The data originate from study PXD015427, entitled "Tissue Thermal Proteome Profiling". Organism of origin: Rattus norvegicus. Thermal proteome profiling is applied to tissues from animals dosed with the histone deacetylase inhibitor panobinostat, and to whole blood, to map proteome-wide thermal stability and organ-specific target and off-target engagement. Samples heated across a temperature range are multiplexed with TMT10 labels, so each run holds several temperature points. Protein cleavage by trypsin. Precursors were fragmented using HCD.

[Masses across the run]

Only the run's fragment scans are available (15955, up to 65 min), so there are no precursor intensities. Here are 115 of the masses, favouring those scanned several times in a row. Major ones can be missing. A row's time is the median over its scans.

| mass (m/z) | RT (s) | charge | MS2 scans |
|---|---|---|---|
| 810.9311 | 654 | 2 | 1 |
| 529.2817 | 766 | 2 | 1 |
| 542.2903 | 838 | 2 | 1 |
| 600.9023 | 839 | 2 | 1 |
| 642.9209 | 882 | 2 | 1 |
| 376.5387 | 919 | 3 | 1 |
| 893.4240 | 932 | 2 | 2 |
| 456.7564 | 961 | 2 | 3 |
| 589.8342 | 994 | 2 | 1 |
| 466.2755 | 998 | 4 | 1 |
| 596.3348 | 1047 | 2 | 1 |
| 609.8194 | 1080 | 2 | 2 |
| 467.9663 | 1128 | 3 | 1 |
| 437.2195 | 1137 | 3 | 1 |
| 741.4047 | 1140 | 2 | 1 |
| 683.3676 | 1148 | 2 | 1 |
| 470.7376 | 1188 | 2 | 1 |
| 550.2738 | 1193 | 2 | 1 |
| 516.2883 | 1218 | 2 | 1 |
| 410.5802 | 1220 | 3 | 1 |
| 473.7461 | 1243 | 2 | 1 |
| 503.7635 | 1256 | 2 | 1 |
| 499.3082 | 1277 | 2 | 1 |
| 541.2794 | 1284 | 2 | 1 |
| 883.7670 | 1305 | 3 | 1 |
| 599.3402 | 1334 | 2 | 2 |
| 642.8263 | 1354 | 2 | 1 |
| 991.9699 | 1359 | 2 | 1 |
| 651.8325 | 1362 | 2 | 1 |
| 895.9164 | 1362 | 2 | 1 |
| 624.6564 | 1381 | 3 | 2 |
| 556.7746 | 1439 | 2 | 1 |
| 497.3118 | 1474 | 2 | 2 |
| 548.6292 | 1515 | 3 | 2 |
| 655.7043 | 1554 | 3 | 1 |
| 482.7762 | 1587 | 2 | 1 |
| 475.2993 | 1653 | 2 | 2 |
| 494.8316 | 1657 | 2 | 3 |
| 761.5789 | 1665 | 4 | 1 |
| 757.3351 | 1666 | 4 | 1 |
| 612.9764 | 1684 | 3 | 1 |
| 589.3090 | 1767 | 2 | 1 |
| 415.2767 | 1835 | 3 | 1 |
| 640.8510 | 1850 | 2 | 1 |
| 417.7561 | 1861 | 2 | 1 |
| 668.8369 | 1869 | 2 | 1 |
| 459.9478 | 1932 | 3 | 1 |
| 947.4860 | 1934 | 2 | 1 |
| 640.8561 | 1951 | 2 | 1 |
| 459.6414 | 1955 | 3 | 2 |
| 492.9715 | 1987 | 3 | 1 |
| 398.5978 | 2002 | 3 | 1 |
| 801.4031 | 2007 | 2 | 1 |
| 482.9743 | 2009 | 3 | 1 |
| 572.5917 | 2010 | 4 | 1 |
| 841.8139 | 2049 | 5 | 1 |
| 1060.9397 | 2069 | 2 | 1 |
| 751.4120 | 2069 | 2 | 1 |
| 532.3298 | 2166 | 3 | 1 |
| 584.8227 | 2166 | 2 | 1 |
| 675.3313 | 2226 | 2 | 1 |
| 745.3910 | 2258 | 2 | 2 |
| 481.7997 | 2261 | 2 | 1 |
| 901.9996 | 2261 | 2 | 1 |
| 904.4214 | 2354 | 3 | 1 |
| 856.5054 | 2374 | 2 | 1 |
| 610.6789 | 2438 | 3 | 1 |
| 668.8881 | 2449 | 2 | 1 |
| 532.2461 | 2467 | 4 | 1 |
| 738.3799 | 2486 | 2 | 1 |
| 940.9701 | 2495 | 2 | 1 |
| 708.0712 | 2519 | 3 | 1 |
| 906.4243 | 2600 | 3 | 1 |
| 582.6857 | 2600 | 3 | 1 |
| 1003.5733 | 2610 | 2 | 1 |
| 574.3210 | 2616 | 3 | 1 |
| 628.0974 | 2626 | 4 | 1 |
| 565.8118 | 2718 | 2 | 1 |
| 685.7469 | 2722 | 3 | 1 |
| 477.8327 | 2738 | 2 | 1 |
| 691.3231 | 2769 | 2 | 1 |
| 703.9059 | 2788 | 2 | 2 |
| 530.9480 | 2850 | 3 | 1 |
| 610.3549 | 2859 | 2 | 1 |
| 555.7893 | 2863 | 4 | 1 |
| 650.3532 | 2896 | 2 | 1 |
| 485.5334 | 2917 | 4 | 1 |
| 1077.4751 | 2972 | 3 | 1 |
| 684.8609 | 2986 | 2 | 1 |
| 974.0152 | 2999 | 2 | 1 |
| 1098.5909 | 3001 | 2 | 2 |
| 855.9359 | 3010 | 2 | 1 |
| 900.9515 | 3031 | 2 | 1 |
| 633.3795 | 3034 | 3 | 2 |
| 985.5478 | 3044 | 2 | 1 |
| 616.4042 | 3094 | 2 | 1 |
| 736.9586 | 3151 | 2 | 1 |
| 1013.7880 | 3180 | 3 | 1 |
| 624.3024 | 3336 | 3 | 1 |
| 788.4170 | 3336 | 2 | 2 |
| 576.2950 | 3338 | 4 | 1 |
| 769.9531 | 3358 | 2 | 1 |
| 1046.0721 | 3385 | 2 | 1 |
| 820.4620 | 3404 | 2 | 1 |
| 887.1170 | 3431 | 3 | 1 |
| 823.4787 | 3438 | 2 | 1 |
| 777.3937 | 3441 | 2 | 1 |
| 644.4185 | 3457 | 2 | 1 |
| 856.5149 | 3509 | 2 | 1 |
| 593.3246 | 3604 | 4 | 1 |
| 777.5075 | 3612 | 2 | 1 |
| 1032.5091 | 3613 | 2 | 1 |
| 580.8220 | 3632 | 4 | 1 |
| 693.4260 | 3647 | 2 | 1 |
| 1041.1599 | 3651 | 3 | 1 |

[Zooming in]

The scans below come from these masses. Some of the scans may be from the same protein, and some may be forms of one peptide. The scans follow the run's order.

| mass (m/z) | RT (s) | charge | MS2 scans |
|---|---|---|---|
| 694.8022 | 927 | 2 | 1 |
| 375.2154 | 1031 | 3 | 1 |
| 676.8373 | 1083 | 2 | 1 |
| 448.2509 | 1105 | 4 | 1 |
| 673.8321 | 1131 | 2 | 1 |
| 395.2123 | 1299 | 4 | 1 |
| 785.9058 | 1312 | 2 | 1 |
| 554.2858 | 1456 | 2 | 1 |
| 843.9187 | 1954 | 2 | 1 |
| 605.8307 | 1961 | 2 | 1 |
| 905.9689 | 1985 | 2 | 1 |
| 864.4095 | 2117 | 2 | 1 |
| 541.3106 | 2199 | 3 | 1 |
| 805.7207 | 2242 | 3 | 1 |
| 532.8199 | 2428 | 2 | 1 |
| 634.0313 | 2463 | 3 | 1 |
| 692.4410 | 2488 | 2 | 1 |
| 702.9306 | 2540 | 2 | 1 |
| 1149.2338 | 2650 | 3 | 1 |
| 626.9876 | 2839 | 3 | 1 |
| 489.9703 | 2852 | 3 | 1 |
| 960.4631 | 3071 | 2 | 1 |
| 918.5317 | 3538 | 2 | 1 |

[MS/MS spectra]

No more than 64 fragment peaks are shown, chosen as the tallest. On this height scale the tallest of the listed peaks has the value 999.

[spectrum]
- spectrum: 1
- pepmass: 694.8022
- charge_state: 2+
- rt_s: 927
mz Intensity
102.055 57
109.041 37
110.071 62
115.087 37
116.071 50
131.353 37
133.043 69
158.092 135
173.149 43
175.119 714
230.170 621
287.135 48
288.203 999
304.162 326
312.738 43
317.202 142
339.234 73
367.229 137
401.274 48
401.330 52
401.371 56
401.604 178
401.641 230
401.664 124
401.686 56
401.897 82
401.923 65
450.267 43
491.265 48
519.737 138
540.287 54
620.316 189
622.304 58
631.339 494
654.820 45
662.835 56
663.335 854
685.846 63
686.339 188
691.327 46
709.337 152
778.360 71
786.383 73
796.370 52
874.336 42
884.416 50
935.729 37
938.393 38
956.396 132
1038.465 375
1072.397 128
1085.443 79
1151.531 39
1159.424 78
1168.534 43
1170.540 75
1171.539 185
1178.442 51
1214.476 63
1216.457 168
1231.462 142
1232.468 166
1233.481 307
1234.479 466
Assigned peaks: 102.055 (E immonium); 133.043 (C(cam) immonium); 158.092 (y1-NH3); 175.119 (y1); 230.170 (intact tag); 287.135 (y2-NH3); 304.162 (y2); 317.202 (b1); 491.265 (b3); 622.304 (b4); 691.327 (b5-H2O); 709.337 (b5); 778.360 (b6-H2O); 796.370 (b6); 938.393 (b7-H2O); 956.396 (b7); 1072.397 (y9); 1085.443 (b8); 1214.476 (b9)
First choice: [TMT6plex]-SSSMSSC[Carbamidomethyl]EER - 99%
From: Fasciculation and elongation protein zeta-2 (Fez2, P97578)

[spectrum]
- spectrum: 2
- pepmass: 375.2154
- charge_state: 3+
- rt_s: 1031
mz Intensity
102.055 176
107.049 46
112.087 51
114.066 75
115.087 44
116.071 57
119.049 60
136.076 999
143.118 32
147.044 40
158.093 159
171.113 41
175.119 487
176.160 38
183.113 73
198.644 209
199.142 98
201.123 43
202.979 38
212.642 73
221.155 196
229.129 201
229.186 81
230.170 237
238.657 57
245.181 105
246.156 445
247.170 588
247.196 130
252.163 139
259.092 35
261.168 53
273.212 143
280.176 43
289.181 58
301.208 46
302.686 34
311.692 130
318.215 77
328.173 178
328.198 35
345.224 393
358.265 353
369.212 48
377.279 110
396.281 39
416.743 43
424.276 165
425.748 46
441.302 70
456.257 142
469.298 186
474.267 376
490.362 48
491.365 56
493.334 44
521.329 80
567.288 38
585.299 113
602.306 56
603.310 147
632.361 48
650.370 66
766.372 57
Assigned peaks: 102.055 (E immonium); 112.087 (R-NH3 immonium); 136.076 (Y immonium); 143.118 (int(VA-CO)); 158.093 (y1-NH3); 171.113 (int(VA)); 175.119 (y1); 229.129 (y2-NH3); 230.170 (intact tag); 246.156 (y2); 252.163 (b2-H2O^2); 259.092 (int(EE)); 261.168 (b2^2); 328.198 (y3-NH3); 345.224 (y3); 358.265 (b1); 369.212 (precursor-H2O^3); 456.257 (y4-H2O); 474.267 (y4); 493.334 (a2); 521.329 (b2); 585.299 (y5-H2O); 603.310 (y5); 632.361 (b3-H2O); 650.370 (b3); 766.372 (y6)
First choice: [TMT6plex]-KYEEVAR - 55% or K[TMT6plex]YEEVAR - 40%
From: Tropomyosin beta chain (Tpm2, P58775) (or a close relative)

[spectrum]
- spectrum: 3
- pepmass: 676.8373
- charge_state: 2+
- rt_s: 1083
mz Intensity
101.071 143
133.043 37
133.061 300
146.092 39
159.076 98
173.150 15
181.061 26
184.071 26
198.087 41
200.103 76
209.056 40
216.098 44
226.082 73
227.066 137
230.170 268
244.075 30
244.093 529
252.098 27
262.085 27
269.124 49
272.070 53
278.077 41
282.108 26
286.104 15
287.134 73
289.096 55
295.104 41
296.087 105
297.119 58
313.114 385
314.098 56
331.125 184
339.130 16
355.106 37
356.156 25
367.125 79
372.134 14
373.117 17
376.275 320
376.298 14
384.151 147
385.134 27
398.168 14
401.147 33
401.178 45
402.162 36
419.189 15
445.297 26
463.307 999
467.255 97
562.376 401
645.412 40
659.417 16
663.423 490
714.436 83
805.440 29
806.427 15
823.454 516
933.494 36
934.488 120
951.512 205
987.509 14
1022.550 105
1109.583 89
Assigned peaks: 101.071 (Q immonium); 133.043 (C(cam) immonium); 159.076 (int(SA)); 200.103 (int(AQ)); 216.098 (a2); 226.082 (b2-H2O); 227.066 (b2-NH3); 230.170 (intact tag); 244.075 (int(C[Carbamidomethyl]T-H2O)); 244.093 (b2); 262.085 (int(C[Carbamidomethyl]T)); 269.124 (int(QSA-H2O)); 287.134 (int(QSA)); 289.096 (int(QC[Carbamidomethyl])); 313.114 (b3-H2O); 314.098 (b3-NH3); 331.125 (b3); 376.275 (y1); 384.151 (b4-H2O); 385.134 (b4-NH3); 402.162 (b4); 445.297 (y2-H2O); 463.307 (y2); 467.255 (y6-H2O^2); 562.376 (y3); 645.412 (y4-H2O); 663.423 (y4); 805.440 (y5-H2O); 806.427 (y5-NH3); 823.454 (y5); 933.494 (y6-H2O); 934.488 (y6-NH3); 951.512 (y6); 1022.550 (y7); 1109.583 (y8)
First choice: DQSAQC[Carbamidomethyl]TVSK[TMT6plex] - 99%
From: E3 ubiquitin-protein ligase HUWE1 (Huwe1, P51593)

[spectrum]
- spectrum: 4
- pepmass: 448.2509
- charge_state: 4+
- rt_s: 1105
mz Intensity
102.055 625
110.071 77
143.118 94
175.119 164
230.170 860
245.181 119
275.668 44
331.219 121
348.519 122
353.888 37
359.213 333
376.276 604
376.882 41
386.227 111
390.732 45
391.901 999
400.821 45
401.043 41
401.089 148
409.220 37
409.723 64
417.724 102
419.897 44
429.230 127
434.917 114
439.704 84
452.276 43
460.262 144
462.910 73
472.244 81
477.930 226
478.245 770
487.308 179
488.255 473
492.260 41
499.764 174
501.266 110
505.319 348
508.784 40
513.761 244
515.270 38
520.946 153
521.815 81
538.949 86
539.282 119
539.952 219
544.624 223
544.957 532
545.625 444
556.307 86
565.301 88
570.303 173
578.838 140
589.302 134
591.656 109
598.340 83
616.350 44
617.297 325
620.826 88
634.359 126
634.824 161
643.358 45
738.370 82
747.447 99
Assigned peaks: 102.055 (E immonium); 230.170 (intact tag); 331.219 (a1); 348.519 (b6^3); 353.888 (y6^3); 359.213 (b1); 376.276 (y1); 391.901 (y7^3); 429.230 (b8^3); 434.917 (y8^3); 452.276 (y5^2); 460.262 (a2); 472.244 (b9^3); 477.930 (y9^3); 487.308 (y2-H2O); 488.255 (b2); 505.319 (y2); 513.761 (b6-NH3^2); 521.815 (y6-NH3^2); 570.303 (b7-NH3^2); 578.838 (y7-NH3^2); 589.302 (a3); 616.350 (y3-H2O); 617.297 (b3); 634.359 (y3); 634.824 (b8-NH3^2); 643.358 (y8-NH3^2); 747.447 (y4)
First choice: [TMT6plex]-EEENRRLEEK[TMT6plex] - 99%
From: Drebrin-like protein (Dbnl, Q9JHL4)

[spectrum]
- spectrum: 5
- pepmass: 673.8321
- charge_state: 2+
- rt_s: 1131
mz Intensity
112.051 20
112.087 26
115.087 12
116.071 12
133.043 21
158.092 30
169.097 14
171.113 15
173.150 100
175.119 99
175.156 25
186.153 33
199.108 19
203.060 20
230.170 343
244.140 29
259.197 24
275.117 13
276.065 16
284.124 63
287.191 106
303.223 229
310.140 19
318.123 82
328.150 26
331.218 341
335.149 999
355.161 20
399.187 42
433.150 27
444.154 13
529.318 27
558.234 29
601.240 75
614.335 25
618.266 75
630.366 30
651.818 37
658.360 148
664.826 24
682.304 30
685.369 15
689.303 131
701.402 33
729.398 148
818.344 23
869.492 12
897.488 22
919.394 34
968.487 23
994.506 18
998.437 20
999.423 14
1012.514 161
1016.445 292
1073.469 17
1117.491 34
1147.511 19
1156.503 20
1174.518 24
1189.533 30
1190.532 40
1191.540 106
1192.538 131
Assigned peaks: 112.087 (R-NH3 immonium); 133.043 (C(cam) immonium); 158.092 (y1-NH3); 169.097 (int(AP)); 171.113 (int(PT-CO)); 175.119 (y1); 199.108 (int(PT)); 230.170 (intact tag); 276.065 (int(DC[Carbamidomethyl])); 284.124 (int(PAD)); 303.223 (a1); 310.140 (int(PTE-H2O)); 318.123 (y2-NH3); 328.150 (int(PTE)); 331.218 (b1); 335.149 (y2); 355.161 (int(APAD)); 399.187 (int(PTEA)); 433.150 (y3-NH3); 444.154 (int(PADC[Carbamidomethyl])); 529.318 (b3); 601.240 (y5-NH3); 618.266 (y5); 630.366 (a4); 658.360 (b4); 664.826 (precursor-H2O^2); 689.303 (y6); 701.402 (a5); 729.398 (b5); 818.344 (y7); 869.492 (a7); 897.488 (b7); 919.394 (y8); 994.506 (b8-H2O); 998.437 (y9-H2O); 999.423 (y9-NH3); 1012.514 (b8); 1016.445 (y9)
First choice: [TMT6plex]-TPTEAPADC[Carbamidomethyl]R - 99%
From: E3 ubiquitin-protein ligase HUWE1 (Huwe1, P51593)

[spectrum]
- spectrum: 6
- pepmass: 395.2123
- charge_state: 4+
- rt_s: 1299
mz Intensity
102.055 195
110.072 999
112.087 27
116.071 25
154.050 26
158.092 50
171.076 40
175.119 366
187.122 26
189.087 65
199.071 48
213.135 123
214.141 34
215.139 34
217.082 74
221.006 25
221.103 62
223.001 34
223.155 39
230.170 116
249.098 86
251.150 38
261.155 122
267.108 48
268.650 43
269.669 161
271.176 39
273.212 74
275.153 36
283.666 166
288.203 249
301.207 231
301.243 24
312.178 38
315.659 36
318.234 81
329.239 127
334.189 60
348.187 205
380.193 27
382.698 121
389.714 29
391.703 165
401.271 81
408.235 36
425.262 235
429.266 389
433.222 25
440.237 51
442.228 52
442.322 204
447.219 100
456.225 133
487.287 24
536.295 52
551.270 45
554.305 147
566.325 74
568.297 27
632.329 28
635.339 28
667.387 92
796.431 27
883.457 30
Assigned peaks: 102.055 (E immonium); 110.072 (H immonium); 112.087 (R-NH3 immonium); 158.092 (y1-NH3); 175.119 (y1); 189.087 (int(ES-CO)); 199.071 (int(ES-H2O)); 213.135 (y3^2); 217.082 (int(ES)); 223.155 (int(HL-CO)); 230.170 (intact tag); 249.098 (int(HE-H2O)); 251.150 (int(HL)); 267.108 (int(HE)); 268.650 (y4-H2O^2); 271.176 (y2-NH3); 273.212 (a1); 275.153 (b3-NH3^2); 283.666 (b3^2); 288.203 (y2); 301.207 (b1); 348.187 (b4^2); 380.193 (int(LEH)); 382.698 (b5-H2O^2); 389.714 (y6-H2O^2); 391.703 (b5^2); 401.271 (a2); 408.235 (y3-NH3); 425.262 (y3); 429.266 (b2); 447.219 (b6-H2O^2); 456.225 (b6^2); 536.295 (y4-H2O); 554.305 (y4); 566.325 (b3); 667.387 (y5); 796.431 (y6); 883.457 (y7)
First choice: [TMT6plex]-AQHESELEHLR - 99%
From: Pericentrin (Pcnt, A0ABK0LT86)

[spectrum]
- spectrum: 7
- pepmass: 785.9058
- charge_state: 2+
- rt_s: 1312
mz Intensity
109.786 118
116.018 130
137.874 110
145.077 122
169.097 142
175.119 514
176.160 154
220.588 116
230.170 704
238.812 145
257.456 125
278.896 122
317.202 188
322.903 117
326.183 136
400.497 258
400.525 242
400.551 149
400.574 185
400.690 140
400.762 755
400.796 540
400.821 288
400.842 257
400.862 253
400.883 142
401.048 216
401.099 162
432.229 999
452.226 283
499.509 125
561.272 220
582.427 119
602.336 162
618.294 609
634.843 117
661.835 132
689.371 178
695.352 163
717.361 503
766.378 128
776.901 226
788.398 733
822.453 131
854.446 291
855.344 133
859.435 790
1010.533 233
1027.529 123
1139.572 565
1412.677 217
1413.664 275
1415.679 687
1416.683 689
Assigned peaks: 169.097 (int(AP)); 175.119 (y1); 230.170 (intact tag); 317.202 (b1); 326.183 (y3-NH3); 432.229 (b2); 561.272 (b3); 618.294 (b4); 689.371 (a5); 695.352 (y8-NH3); 717.361 (b5); 766.378 (y9-NH3); 776.901 (precursor-H2O^2); 788.398 (b6); 854.446 (y10); 859.435 (b7); 1010.533 (y12); 1027.529 (b9); 1139.572 (y13)
First choice: [TMT6plex]-SDEGVAAPASGGPAR - 99%
From: Bridge-like lipid transfer protein family member 3A (Bltp3a, A0A8I5ZTR4)

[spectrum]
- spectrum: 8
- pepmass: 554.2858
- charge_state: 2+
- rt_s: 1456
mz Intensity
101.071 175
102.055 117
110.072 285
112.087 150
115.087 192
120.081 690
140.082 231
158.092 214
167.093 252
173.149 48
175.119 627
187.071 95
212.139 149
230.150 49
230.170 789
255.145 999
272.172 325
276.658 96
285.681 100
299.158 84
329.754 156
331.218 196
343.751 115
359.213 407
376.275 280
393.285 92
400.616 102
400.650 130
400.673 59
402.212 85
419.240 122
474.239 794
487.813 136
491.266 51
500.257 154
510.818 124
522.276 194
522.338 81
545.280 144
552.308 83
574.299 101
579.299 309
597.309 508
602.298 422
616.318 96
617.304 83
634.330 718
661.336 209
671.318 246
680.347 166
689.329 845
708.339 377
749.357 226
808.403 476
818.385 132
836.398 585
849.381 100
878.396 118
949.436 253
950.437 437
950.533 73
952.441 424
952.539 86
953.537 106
Assigned peaks: 101.071 (Q immonium); 102.055 (E immonium); 112.087 (R-NH3 immonium); 120.081 (F immonium); 158.092 (y1-NH3); 175.119 (y1); 230.170 (intact tag); 255.145 (y2-NH3); 272.172 (y2); 331.218 (a1); 359.213 (b1); 402.212 (y3-NH3); 419.240 (y3); 474.239 (b2); 545.280 (precursor-H2O^2); 574.299 (a3); 602.298 (b3); 616.318 (y5-H2O); 617.304 (y5-NH3); 634.330 (y5); 661.336 (a4); 671.318 (b4-H2O); 689.329 (b4); 749.357 (y6); 808.403 (a5); 818.385 (b5-H2O); 836.398 (b5)
First choice: [TMT6plex]-EDQSFPR - 99%
From: Nestin (Nes, P21263)

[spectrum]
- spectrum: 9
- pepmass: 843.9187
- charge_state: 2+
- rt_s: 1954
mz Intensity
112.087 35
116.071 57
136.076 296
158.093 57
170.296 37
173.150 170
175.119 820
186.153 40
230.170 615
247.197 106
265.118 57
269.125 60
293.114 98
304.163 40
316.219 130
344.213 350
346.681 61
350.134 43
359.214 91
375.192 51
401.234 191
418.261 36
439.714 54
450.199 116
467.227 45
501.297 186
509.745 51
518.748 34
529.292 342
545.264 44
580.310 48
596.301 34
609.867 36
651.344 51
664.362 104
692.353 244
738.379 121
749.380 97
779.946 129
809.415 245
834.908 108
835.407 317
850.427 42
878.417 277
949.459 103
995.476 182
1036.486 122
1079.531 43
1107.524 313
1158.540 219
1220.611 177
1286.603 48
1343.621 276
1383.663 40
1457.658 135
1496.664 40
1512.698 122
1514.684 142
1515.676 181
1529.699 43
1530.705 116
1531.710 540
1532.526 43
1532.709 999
Assigned peaks: 112.087 (R-NH3 immonium); 136.076 (Y immonium); 158.093 (y1-NH3); 175.119 (y1); 230.170 (intact tag); 265.118 (int(YE-CO)); 293.114 (int(YE)); 304.163 (y2); 316.219 (a1); 344.213 (b1); 350.134 (int(YGE)); 401.234 (b2); 450.199 (y3-NH3); 467.227 (y3); 501.297 (a3); 529.292 (b3); 580.310 (y4); 651.344 (y5); 664.362 (a4); 692.353 (b4); 738.379 (y6); 749.380 (b5); 809.415 (y7); 834.908 (precursor-H2O^2); 835.407 (precursor-NH3^2); 850.427 (a6); 878.417 (b6); 949.459 (b7); 995.476 (y9); 1036.486 (b8); 1079.531 (a9); 1107.524 (b9); 1158.540 (y10); 1220.611 (b10); 1286.603 (y11); 1343.621 (y12); 1383.663 (b11); 1512.698 (b12)
First choice: [TMT6plex]-NGQYGEASALYER - 99%
From: Mitochondrial import receptor subunit TOM34 (Tomm34, Q3KRD5)

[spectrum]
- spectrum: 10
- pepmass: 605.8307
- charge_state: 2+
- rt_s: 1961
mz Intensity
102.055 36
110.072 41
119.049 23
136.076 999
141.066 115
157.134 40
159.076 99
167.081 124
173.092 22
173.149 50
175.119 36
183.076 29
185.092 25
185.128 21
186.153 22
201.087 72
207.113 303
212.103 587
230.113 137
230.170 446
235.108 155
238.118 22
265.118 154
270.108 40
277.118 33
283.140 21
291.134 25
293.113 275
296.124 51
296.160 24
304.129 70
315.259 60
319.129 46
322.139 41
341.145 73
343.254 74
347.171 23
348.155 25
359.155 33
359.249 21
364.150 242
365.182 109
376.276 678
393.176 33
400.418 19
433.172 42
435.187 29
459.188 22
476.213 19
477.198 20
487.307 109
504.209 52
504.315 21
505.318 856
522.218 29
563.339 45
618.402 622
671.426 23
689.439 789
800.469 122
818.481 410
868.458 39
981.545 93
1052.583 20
Assigned peaks: 102.055 (E immonium); 136.076 (Y immonium); 141.066 (b2-H2O); 157.134 (int(AL-CO)); 159.076 (b2); 173.092 (int(EA-CO)); 183.076 (int(EA-H2O)); 185.128 (int(AL)); 201.087 (int(EA)); 207.113 (int(AY-CO)); 212.103 (b3-H2O); 230.113 (b3); 230.170 (intact tag); 235.108 (int(AY)); 265.118 (int(YE-CO)); 293.113 (int(YE)); 304.129 (int(SAY-H2O)); 322.139 (int(SAY)); 359.249 (y1-NH3); 364.150 (int(AYE)); 365.182 (a4); 376.276 (y1); 393.176 (b4); 435.187 (int(AYEA)); 487.307 (y2-H2O); 504.209 (b5-H2O); 505.318 (y2); 522.218 (b5); 618.402 (y3); 671.426 (y4-H2O); 689.439 (y4); 800.469 (y5-H2O); 818.481 (y5); 981.545 (y6); 1052.583 (y7)
First choice: ASAYEALEK[TMT6plex] - 99%
From: Mitochondrial import receptor subunit TOM34 (Tomm34, Q3KRD5)

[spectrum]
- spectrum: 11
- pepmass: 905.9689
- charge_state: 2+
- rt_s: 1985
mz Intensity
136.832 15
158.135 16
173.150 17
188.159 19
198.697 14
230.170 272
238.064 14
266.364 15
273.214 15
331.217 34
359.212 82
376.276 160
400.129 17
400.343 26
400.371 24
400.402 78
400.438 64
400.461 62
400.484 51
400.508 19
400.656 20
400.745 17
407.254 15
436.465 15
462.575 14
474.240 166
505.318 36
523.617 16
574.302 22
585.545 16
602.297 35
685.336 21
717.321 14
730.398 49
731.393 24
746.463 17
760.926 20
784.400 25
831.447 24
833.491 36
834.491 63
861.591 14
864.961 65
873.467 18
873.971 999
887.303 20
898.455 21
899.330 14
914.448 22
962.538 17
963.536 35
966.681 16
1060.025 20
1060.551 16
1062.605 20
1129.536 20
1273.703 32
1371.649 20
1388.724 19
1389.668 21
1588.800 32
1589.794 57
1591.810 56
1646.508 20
Assigned peaks: 230.170 (intact tag); 331.217 (a1); 359.212 (b1); 376.276 (y1); 474.240 (b2); 505.318 (y2); 574.302 (a3); 602.297 (b3); 685.336 (b4-CH4SO); 746.463 (y4); 784.400 (b5-CH4SO); 833.491 (y5); 834.491 (y5 iso1); 873.467 (precursor-CH4SO^2); 873.971 (precursor-CH4SO^2 iso1); 962.538 (y6); 963.536 (y6 iso1)
First choice: [TMT6plex]-EDQM[Oxidation]VESQLEK[TMT6plex] at M+1 - 99%
From: Nestin (Nes, P21263)

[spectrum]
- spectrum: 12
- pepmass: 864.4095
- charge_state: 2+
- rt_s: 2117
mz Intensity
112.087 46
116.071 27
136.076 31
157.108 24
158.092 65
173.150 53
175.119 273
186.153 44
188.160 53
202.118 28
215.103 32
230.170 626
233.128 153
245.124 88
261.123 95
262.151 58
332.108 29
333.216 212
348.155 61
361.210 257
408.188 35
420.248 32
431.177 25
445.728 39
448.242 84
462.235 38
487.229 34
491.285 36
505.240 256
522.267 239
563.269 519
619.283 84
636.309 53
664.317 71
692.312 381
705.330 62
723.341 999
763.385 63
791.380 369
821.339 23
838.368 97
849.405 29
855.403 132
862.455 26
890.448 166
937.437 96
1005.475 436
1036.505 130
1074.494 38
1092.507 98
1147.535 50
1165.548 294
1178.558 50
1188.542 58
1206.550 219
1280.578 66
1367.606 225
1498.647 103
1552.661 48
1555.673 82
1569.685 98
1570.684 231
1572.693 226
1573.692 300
Assigned peaks: 112.087 (R-NH3 immonium); 136.076 (Y immonium); 157.108 (y1-H2O); 158.092 (y1-NH3); 175.119 (y1); 215.103 (int(VD)); 230.170 (intact tag); 233.128 (int(PY-CO)); 245.124 (y2-NH3); 261.123 (int(PY)); 262.151 (y2); 332.108 (int(SDE)); 333.216 (a1); 348.155 (int(PYS)); 361.210 (b1); 408.188 (y3-NH3); 420.248 (a2); 431.177 (int(SDEV)); 448.242 (b2); 505.240 (y4-NH3); 522.267 (y4); 563.269 (b3); 619.283 (y5-NH3); 636.309 (y5); 664.317 (a4); 692.312 (b4); 705.330 (y6-H2O); 723.341 (y6); 763.385 (a5); 791.380 (b5); 821.339 (y7-NH3); 838.368 (y7); 855.403 (precursor-H2O^2); 862.455 (a6); 890.448 (b6); 937.437 (y8); 1005.475 (b7); 1036.505 (y9); 1074.494 (b8-H2O); 1092.507 (b8); 1147.535 (y10-H2O); 1165.548 (y10); 1178.558 (a9); 1188.542 (b9-H2O); 1206.550 (b9); 1280.578 (y11); 1367.606 (y12)
First choice: [TMT6plex]-MSDEVVDSNPYSR - 99%
From: Ubiquitin-like modifier-activating enzyme 5 (Uba5, Q5M7A4)

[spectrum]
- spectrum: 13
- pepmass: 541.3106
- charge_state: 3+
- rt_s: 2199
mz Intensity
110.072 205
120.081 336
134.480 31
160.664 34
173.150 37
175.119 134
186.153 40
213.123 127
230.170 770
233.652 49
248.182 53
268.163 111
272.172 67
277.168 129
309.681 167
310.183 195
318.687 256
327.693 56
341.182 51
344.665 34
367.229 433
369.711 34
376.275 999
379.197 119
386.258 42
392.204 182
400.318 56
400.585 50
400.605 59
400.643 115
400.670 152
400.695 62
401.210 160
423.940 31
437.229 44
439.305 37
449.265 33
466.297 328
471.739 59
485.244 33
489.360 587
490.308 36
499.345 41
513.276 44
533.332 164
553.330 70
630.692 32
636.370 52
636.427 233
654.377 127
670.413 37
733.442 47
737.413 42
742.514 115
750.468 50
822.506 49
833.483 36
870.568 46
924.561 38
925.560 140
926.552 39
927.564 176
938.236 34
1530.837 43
Assigned peaks: 110.072 (H immonium); 120.081 (F immonium); 230.170 (intact tag); 233.652 (b2^2); 268.163 (b3-H2O^2); 277.168 (b3^2); 318.687 (b4-H2O^2); 327.693 (b4^2); 367.229 (b1); 376.275 (y1); 392.204 (b5-H2O^2); 401.210 (b5^2); 466.297 (b2); 489.360 (y2); 553.330 (b3); 636.370 (b4-H2O); 636.427 (y3); 654.377 (b4); 733.442 (y4-NH3); 737.413 (b5-CH4SO); 750.468 (y4)
First choice: [TMT6plex]-HVSTM[Oxidation]ANFLK[TMT6plex] - 99%
From: Drebrin-like protein (Dbnl, Q9JHL4)

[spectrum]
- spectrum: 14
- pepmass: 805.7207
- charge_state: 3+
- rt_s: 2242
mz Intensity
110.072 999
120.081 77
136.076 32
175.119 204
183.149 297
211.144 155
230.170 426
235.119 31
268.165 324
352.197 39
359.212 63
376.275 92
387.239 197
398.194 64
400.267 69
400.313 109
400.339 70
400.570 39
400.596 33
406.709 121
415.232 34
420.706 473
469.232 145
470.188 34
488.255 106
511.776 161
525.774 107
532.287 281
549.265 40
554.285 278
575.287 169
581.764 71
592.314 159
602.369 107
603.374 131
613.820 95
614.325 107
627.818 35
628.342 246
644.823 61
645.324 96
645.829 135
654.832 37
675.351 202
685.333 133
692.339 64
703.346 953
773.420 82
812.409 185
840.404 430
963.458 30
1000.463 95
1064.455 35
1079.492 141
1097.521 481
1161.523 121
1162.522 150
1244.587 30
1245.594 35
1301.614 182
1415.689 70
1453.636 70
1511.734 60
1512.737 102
Assigned peaks: 110.072 (H immonium); 120.081 (F immonium); 175.119 (y1); 183.149 (int(PL-CO)); 211.144 (int(PL)); 230.170 (intact tag); 235.119 (int(HP)); 268.165 (int(PLG)); 359.212 (b1); 415.232 (int(PLGF)); 420.706 (b5^2); 469.232 (b6^2); 470.188 (int(PGAED)); 488.255 (b2); 525.774 (b7^2); 554.285 (b8^2); 575.287 (b3); 627.818 (b9^2); 628.342 (y5-CH4SO); 675.351 (a4); 685.333 (b4-H2O); 692.339 (y5); 703.346 (b4); 812.409 (a5); 840.404 (b5); 1000.463 (y9-CH4SO); 1097.521 (y10-CH4SO); 1161.523 (y10); 1162.522 (y10 iso1); 1244.587 (y11-CH4SO); 1245.594 (y11-CH4SO iso1); 1301.614 (y12-CH4SO)
First choice: [TMT6plex]-EESQHPLGFPGAEDQM[Oxidation]LER - 99%
From: Nestin (Nes, P21263)

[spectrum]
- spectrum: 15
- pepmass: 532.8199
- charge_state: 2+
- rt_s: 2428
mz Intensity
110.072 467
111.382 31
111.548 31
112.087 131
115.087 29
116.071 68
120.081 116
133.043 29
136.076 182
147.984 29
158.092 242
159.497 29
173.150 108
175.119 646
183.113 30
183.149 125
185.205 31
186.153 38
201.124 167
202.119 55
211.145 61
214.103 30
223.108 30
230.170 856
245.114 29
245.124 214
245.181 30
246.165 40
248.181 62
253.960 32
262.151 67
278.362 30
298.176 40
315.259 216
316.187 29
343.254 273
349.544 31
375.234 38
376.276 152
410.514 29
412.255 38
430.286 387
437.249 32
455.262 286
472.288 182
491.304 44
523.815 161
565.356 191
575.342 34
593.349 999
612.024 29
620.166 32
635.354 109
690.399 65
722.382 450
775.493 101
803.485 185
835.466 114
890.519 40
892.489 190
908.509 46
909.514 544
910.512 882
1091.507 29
Assigned peaks: 112.087 (R-NH3 immonium); 136.076 (Y immonium); 158.092 (y1-NH3); 175.119 (y1); 183.113 (int(LS-H2O)); 183.149 (int(PL-CO)); 201.124 (int(LS)); 211.145 (int(PL)); 230.170 (intact tag); 245.124 (y2-NH3); 262.151 (y2); 298.176 (int(PLS)); 315.259 (a1); 343.254 (b1); 375.234 (y3); 430.286 (b2); 455.262 (y4-NH3); 472.288 (y4); 523.815 (precursor-H2O^2); 565.356 (a3); 575.342 (b3-H2O); 593.349 (b3); 635.354 (y5); 690.399 (b4); 722.382 (y6); 775.493 (a5); 803.485 (b5); 890.519 (b6)
First choice: [TMT6plex]-LSYPLSR - 99%
From: WD repeat-containing protein 81 (Wdr81, D4A929)

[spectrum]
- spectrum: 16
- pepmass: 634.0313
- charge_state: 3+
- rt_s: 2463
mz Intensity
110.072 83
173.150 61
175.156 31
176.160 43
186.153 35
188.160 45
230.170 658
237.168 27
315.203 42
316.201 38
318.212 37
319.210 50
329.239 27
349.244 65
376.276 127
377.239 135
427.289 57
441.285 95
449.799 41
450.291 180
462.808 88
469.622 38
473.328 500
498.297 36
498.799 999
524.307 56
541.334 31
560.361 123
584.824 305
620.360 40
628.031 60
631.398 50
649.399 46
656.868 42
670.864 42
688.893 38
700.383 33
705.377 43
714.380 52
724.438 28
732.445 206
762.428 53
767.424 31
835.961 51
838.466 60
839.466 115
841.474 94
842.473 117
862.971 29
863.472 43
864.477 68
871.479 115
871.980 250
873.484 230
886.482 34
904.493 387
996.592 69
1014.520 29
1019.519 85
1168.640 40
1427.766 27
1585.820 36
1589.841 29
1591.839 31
Assigned peaks: 230.170 (intact tag); 237.168 (y2^2); 376.276 (y1); 473.328 (y2); 560.361 (y3); 628.031 (precursor-H2O^3); 670.864 (b10^2); 705.377 (b11-H2O^2); 714.380 (b11^2); 1427.766 (b11)
First choice: [TMT6plex]-RSSPGNLRDQSPK[TMT6plex] - 90%
From: RGD1309543 protein (Ppp1r18, G3V629)

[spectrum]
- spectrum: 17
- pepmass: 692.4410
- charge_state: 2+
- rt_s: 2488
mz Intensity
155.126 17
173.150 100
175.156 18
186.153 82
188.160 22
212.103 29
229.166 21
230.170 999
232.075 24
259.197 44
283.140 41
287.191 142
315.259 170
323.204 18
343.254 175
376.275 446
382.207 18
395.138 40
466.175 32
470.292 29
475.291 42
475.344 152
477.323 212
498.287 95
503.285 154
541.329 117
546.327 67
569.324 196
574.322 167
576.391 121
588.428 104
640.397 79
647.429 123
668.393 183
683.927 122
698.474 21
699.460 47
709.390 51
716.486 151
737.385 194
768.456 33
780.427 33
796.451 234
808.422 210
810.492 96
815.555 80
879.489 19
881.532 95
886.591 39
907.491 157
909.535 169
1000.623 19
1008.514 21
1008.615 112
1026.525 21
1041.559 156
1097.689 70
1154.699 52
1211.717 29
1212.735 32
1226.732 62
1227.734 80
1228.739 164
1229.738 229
Assigned peaks: 230.170 (intact tag); 259.197 (a1); 283.140 (int(PNA)); 287.191 (b1); 376.275 (y1); 382.207 (int(PNAV)); 470.292 (a3); 475.344 (y2); 498.287 (b3); 541.329 (a4); 569.324 (b4); 588.428 (y3); 640.397 (a5); 668.393 (b5); 683.927 (precursor-NH3^2); 698.474 (y4-H2O); 699.460 (y4-NH3); 716.486 (y4); 768.456 (a6); 796.451 (b6); 815.555 (y5); 886.591 (y6); 909.535 (b7); 1097.689 (y8)
First choice: [TMT6plex]-GPNAVQLVK[TMT6plex] - 99%
From: E3 ubiquitin-protein ligase HUWE1 (Huwe1, P51593)

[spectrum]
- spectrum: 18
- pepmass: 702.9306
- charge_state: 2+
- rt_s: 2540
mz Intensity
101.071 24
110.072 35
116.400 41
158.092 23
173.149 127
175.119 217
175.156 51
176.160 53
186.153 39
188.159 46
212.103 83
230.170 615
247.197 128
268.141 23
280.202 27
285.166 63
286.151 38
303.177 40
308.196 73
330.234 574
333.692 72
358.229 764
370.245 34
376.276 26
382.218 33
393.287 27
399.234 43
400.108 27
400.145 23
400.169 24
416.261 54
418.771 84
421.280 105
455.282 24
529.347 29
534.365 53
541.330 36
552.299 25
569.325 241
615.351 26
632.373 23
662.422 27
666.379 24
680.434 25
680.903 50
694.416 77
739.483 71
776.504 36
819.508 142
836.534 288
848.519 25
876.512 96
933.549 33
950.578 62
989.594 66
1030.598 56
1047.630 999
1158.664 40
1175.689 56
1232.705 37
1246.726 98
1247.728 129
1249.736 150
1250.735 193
Assigned peaks: 101.071 (Q immonium); 158.092 (y1-NH3); 175.119 (y1); 212.103 (int(PN)); 230.170 (intact tag); 285.166 (y2-H2O); 286.151 (y2-NH3); 303.177 (y2); 308.196 (int(PPL)); 330.234 (a1); 358.229 (b1); 370.245 (y6^2); 399.234 (y3-NH3); 416.261 (y3); 418.771 (y7^2); 421.280 (int(PPLI)); 455.282 (b2); 529.347 (y4); 534.365 (int(PPLIL)); 541.330 (a3); 552.299 (b3-NH3); 569.325 (b3); 632.373 (int(PNPPLI)); 662.422 (int(PPLILQ)); 666.379 (b4); 694.416 (precursor-NH3^2); 739.483 (y6); 819.508 (y7-NH3); 836.534 (y7); 848.519 (a6); 876.512 (b6); 933.549 (y8-NH3); 950.578 (y8); 989.594 (b7); 1030.598 (y9-NH3); 1047.630 (y9)
First choice: [TMT6plex]-QPNPPLILQR - 99%
From: E3 ubiquitin-protein ligase HUWE1 (Huwe1, P51593)

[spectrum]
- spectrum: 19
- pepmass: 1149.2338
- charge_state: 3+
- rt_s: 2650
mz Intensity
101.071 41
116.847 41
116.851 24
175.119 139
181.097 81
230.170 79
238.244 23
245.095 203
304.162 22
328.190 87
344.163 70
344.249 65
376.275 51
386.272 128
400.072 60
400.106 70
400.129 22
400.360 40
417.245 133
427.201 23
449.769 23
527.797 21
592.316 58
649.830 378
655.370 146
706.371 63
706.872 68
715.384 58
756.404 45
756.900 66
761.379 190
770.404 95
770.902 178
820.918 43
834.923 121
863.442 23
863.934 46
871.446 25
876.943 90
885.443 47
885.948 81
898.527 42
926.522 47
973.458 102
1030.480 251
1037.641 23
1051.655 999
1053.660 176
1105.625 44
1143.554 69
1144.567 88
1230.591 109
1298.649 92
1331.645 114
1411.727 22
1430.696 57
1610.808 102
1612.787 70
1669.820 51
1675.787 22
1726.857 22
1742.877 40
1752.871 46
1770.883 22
Assigned peaks: 101.071 (Q immonium); 175.119 (y1); 230.170 (intact tag); 245.095 (int(PM[Oxidation])); 304.162 (y2); 328.190 (b4^2); 344.163 (int(PM[Oxidation]V)); 386.272 (b1); 417.245 (y3); 527.797 (b8^2); 592.316 (b9^2); 649.830 (b10^2); 655.370 (b4); 706.371 (b11^2); 706.872 (b11^2 iso1); 761.379 (y6); 770.404 (b12^2); 770.902 (b12^2 iso1); 834.923 (b13^2); 876.943 (b14-NH3^2); 885.443 (b14^2); 885.948 (b14^2 iso1); 898.527 (a7); 926.522 (b7); 973.458 (y8); 1030.480 (y9); 1143.554 (y10); 1144.567 (y10 iso1); 1230.591 (y11); 1298.649 (b10); 1331.645 (y12); 1411.727 (b11); 1430.696 (y13); 1610.808 (y15-CH4SO); 1752.871 (b14-NH3)
First choice: [TMT6plex]-RPGDTAVQEDLQETPM[Oxidation]VTSLGPDTQDLER at M+2 - 90% or [TMT6plex]-RPGDTAVQEDLQETP[Oxidation]MVTSLGPDTQDLER at M+2 - 10%
From: Pre-B-cell leukemia transcription factor-interacting protein 1 (Pbxip1, A2VD12)

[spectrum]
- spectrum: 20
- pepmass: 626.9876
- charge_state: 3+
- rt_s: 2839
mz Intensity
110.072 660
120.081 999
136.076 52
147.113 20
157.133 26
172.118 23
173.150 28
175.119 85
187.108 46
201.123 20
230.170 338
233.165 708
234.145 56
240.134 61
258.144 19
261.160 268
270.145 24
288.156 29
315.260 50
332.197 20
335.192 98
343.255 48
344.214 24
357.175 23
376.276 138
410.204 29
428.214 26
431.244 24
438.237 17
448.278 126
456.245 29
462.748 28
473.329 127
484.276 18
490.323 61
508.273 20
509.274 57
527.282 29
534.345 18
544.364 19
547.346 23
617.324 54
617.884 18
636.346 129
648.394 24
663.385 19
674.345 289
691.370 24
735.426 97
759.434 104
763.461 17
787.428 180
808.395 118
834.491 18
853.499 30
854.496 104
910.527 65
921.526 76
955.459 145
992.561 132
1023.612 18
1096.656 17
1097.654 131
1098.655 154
Assigned peaks: 110.072 (H immonium); 120.081 (F immonium); 136.076 (Y immonium); 175.119 (y1); 230.170 (intact tag); 344.214 (b1); 431.244 (b2); 462.748 (b6^2); 527.282 (b7-H2O^2); 617.324 (b3); 636.346 (y5); 674.345 (b4); 759.434 (a5); 787.428 (b5); 808.395 (y7); 955.459 (y8)
First choice: [TMT6plex]-NSWGLHFGDQGYIR - 99%
From: Cathepsin S (Ctss, Q02765)

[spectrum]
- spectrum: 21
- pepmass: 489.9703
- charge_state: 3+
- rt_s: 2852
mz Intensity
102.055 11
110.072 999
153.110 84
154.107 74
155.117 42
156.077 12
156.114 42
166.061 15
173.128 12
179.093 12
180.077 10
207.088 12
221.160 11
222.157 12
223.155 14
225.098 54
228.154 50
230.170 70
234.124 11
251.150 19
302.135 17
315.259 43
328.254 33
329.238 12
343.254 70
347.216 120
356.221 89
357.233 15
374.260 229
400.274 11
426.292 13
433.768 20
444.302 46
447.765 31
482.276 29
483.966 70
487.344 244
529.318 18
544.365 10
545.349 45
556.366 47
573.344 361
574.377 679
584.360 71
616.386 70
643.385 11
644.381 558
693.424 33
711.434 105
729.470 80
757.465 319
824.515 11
Assigned peaks: 102.055 (E immonium); 110.072 (H immonium); 223.155 (int(IH-CO)); 230.170 (intact tag); 251.150 (int(IH)); 329.238 (b1); 347.216 (y4-H2O^2); 356.221 (y4^2); 447.765 (b6^2); 483.966 (precursor-H2O^3); 487.344 (a3); 556.366 (y3-H2O); 574.377 (y3); 616.386 (a4); 644.381 (b4); 693.424 (y4-H2O); 711.434 (y4); 729.470 (a5); 757.465 (b5); 824.515 (y5)
First choice: [TMT6plex]-VVSEIHPTK[TMT6plex] - 90%
From: Hepatocyte growth factor receptor (Met, P97523)

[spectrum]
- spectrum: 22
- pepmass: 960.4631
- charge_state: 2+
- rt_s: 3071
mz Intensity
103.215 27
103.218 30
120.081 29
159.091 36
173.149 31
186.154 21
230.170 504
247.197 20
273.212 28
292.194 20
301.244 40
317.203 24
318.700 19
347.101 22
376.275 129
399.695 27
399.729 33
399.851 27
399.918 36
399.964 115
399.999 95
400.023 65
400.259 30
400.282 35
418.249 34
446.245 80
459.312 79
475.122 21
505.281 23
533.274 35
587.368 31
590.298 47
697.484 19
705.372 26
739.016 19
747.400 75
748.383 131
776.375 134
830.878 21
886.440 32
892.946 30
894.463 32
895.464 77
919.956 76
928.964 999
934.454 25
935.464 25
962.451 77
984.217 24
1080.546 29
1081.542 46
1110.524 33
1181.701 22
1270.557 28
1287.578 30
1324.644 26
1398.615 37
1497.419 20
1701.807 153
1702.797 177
Assigned peaks: 120.081 (F immonium); 159.091 (W immonium); 230.170 (intact tag); 317.203 (b1); 376.275 (y1); 418.249 (a2); 446.245 (b2); 459.312 (y2-CH4SO); 505.281 (a3); 533.274 (b3); 587.368 (y3-CH4SO); 590.298 (b4); 747.400 (y4-CH4SO); 748.383 (a5); 776.375 (b5); 894.463 (y5-CH4SO); 962.451 (b6); 1080.546 (y6-CH4SO)
First choice: [TMT6plex]-SESGWWFC[Carbamidomethyl]QM[Oxidation]K[TMT6plex] - 99%
From: Neutrophil cytosolic factor 1 (Ncf1, F1M707)

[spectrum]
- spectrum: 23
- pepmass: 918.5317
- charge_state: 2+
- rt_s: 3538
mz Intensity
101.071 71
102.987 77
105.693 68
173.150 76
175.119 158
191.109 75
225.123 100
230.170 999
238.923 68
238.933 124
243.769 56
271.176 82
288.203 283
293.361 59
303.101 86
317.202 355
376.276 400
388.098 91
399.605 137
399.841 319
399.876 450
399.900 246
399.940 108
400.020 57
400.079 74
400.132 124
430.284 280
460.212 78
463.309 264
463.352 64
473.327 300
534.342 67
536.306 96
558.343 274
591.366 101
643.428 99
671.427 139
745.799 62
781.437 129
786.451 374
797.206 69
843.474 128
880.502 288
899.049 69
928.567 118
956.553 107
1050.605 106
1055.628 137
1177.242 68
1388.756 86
Assigned peaks: 101.071 (Q immonium); 230.170 (intact tag); 317.202 (b1); 376.276 (y1); 430.284 (b2); 463.309 (y2); 534.342 (y3); 558.343 (b3); 591.366 (y4); 643.428 (a4); 671.427 (b4); 781.437 (y5); 786.451 (b5); 843.474 (b6); 880.502 (y6); 928.567 (a7); 956.553 (b7); 1050.605 (y8); 1055.628 (b8); 1388.756 (y11-H2O)
First choice: [TMT6plex]-SIQLDGLVW[Trp->Kynurenin]GASK[TMT6plex] - 90%
From: Pyrroline-5-carboxylate reductase 3 (Pycr3, A0A8I5Y6S6)

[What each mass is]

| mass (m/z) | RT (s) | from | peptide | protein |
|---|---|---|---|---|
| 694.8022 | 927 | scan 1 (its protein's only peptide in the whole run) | [TMT6plex]-SSSMSSC[Carbamidomethyl]EER | Fez2 (rests on one peptide) |
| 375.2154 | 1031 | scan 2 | [TMT6plex]-KYEEVAR (site uncertain) | Tpm2 (or a close relative) |
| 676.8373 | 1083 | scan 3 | DQSAQC[Carbamidomethyl]TVSK[TMT6plex] | Huwe1 |
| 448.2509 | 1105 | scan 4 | [TMT6plex]-EEENRRLEEK[TMT6plex] | Dbnl |
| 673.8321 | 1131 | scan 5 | [TMT6plex]-TPTEAPADC[Carbamidomethyl]R | Huwe1 |
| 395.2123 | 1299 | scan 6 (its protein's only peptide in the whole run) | [TMT6plex]-AQHESELEHLR | Pcnt (rests on one peptide) |
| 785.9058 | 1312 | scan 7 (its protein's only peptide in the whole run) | [TMT6plex]-SDEGVAAPASGGPAR | Bltp3a (rests on one peptide) |
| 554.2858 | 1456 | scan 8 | [TMT6plex]-EDQSFPR | Nes |
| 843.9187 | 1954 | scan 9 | [TMT6plex]-NGQYGEASALYER | Tomm34 |
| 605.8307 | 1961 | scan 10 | ASAYEALEK[TMT6plex] | Tomm34 |
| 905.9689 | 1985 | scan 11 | [TMT6plex]-EDQM[Oxidation]VESQLEK[TMT6plex] at M+1 | Nes |
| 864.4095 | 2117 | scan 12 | [TMT6plex]-MSDEVVDSNPYSR | Uba5 |
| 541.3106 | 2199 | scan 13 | [TMT6plex]-HVSTM[Oxidation]ANFLK[TMT6plex] | Dbnl |
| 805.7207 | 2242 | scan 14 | [TMT6plex]-EESQHPLGFPGAEDQM[Oxidation]LER | Nes |
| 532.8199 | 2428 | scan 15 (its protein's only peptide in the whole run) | [TMT6plex]-LSYPLSR | Wdr81 (rests on one peptide) |
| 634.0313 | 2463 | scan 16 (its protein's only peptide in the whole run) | [TMT6plex]-RSSPGNLRDQSPK[TMT6plex] | Ppp1r18 (rests on one peptide) |
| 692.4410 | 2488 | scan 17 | [TMT6plex]-GPNAVQLVK[TMT6plex] | Huwe1 |
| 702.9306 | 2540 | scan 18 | [TMT6plex]-QPNPPLILQR | Huwe1 |
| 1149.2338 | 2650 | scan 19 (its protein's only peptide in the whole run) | [TMT6plex]-RPGDTAVQEDLQETPM[Oxidation]VTSLGPDTQDLER at M+2 (site uncertain) | Pbxip1 (rests on one peptide) |
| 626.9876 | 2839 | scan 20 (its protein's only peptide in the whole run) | [TMT6plex]-NSWGLHFGDQGYIR | Ctss (rests on one peptide) |
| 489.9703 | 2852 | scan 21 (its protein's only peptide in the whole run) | [TMT6plex]-VVSEIHPTK[TMT6plex] | Met (rests on one peptide) |
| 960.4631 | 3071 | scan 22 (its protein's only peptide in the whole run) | [TMT6plex]-SESGWWFC[Carbamidomethyl]QM[Oxidation]K[TMT6plex] | Ncf1 (rests on one peptide) |
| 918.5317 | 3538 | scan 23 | [TMT6plex]-SIQLDGLVW[Trp->Kynurenin]GASK[TMT6plex] | Pycr3 |

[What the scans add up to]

- Scans 3, 5, 17 and 18: 4 peptides of E3 ubiquitin-protein ligase HUWE1 (Huwe1, P51593). These scans cover residues 11-20, 1994-2002, 2647-2656 and 2793-2802 of its 4454 residues.
- Scans 4 and 13: 2 peptides of Drebrin-like protein (Dbnl, Q9JHL4). These scans cover residues 100-109 and 186-195 of its 436 residues.
- Scans 8, 11 and 14: 3 peptides of Nestin (Nes, P21263). These scans cover residues 655-673, 678-684 and 1031-1041 of its 1893 residues.
- Scans 9 and 10: 2 peptides of Mitochondrial import receptor subunit TOM34 (Tomm34, Q3KRD5). These scans cover residues 22-34 and 92-100 of its 309 residues.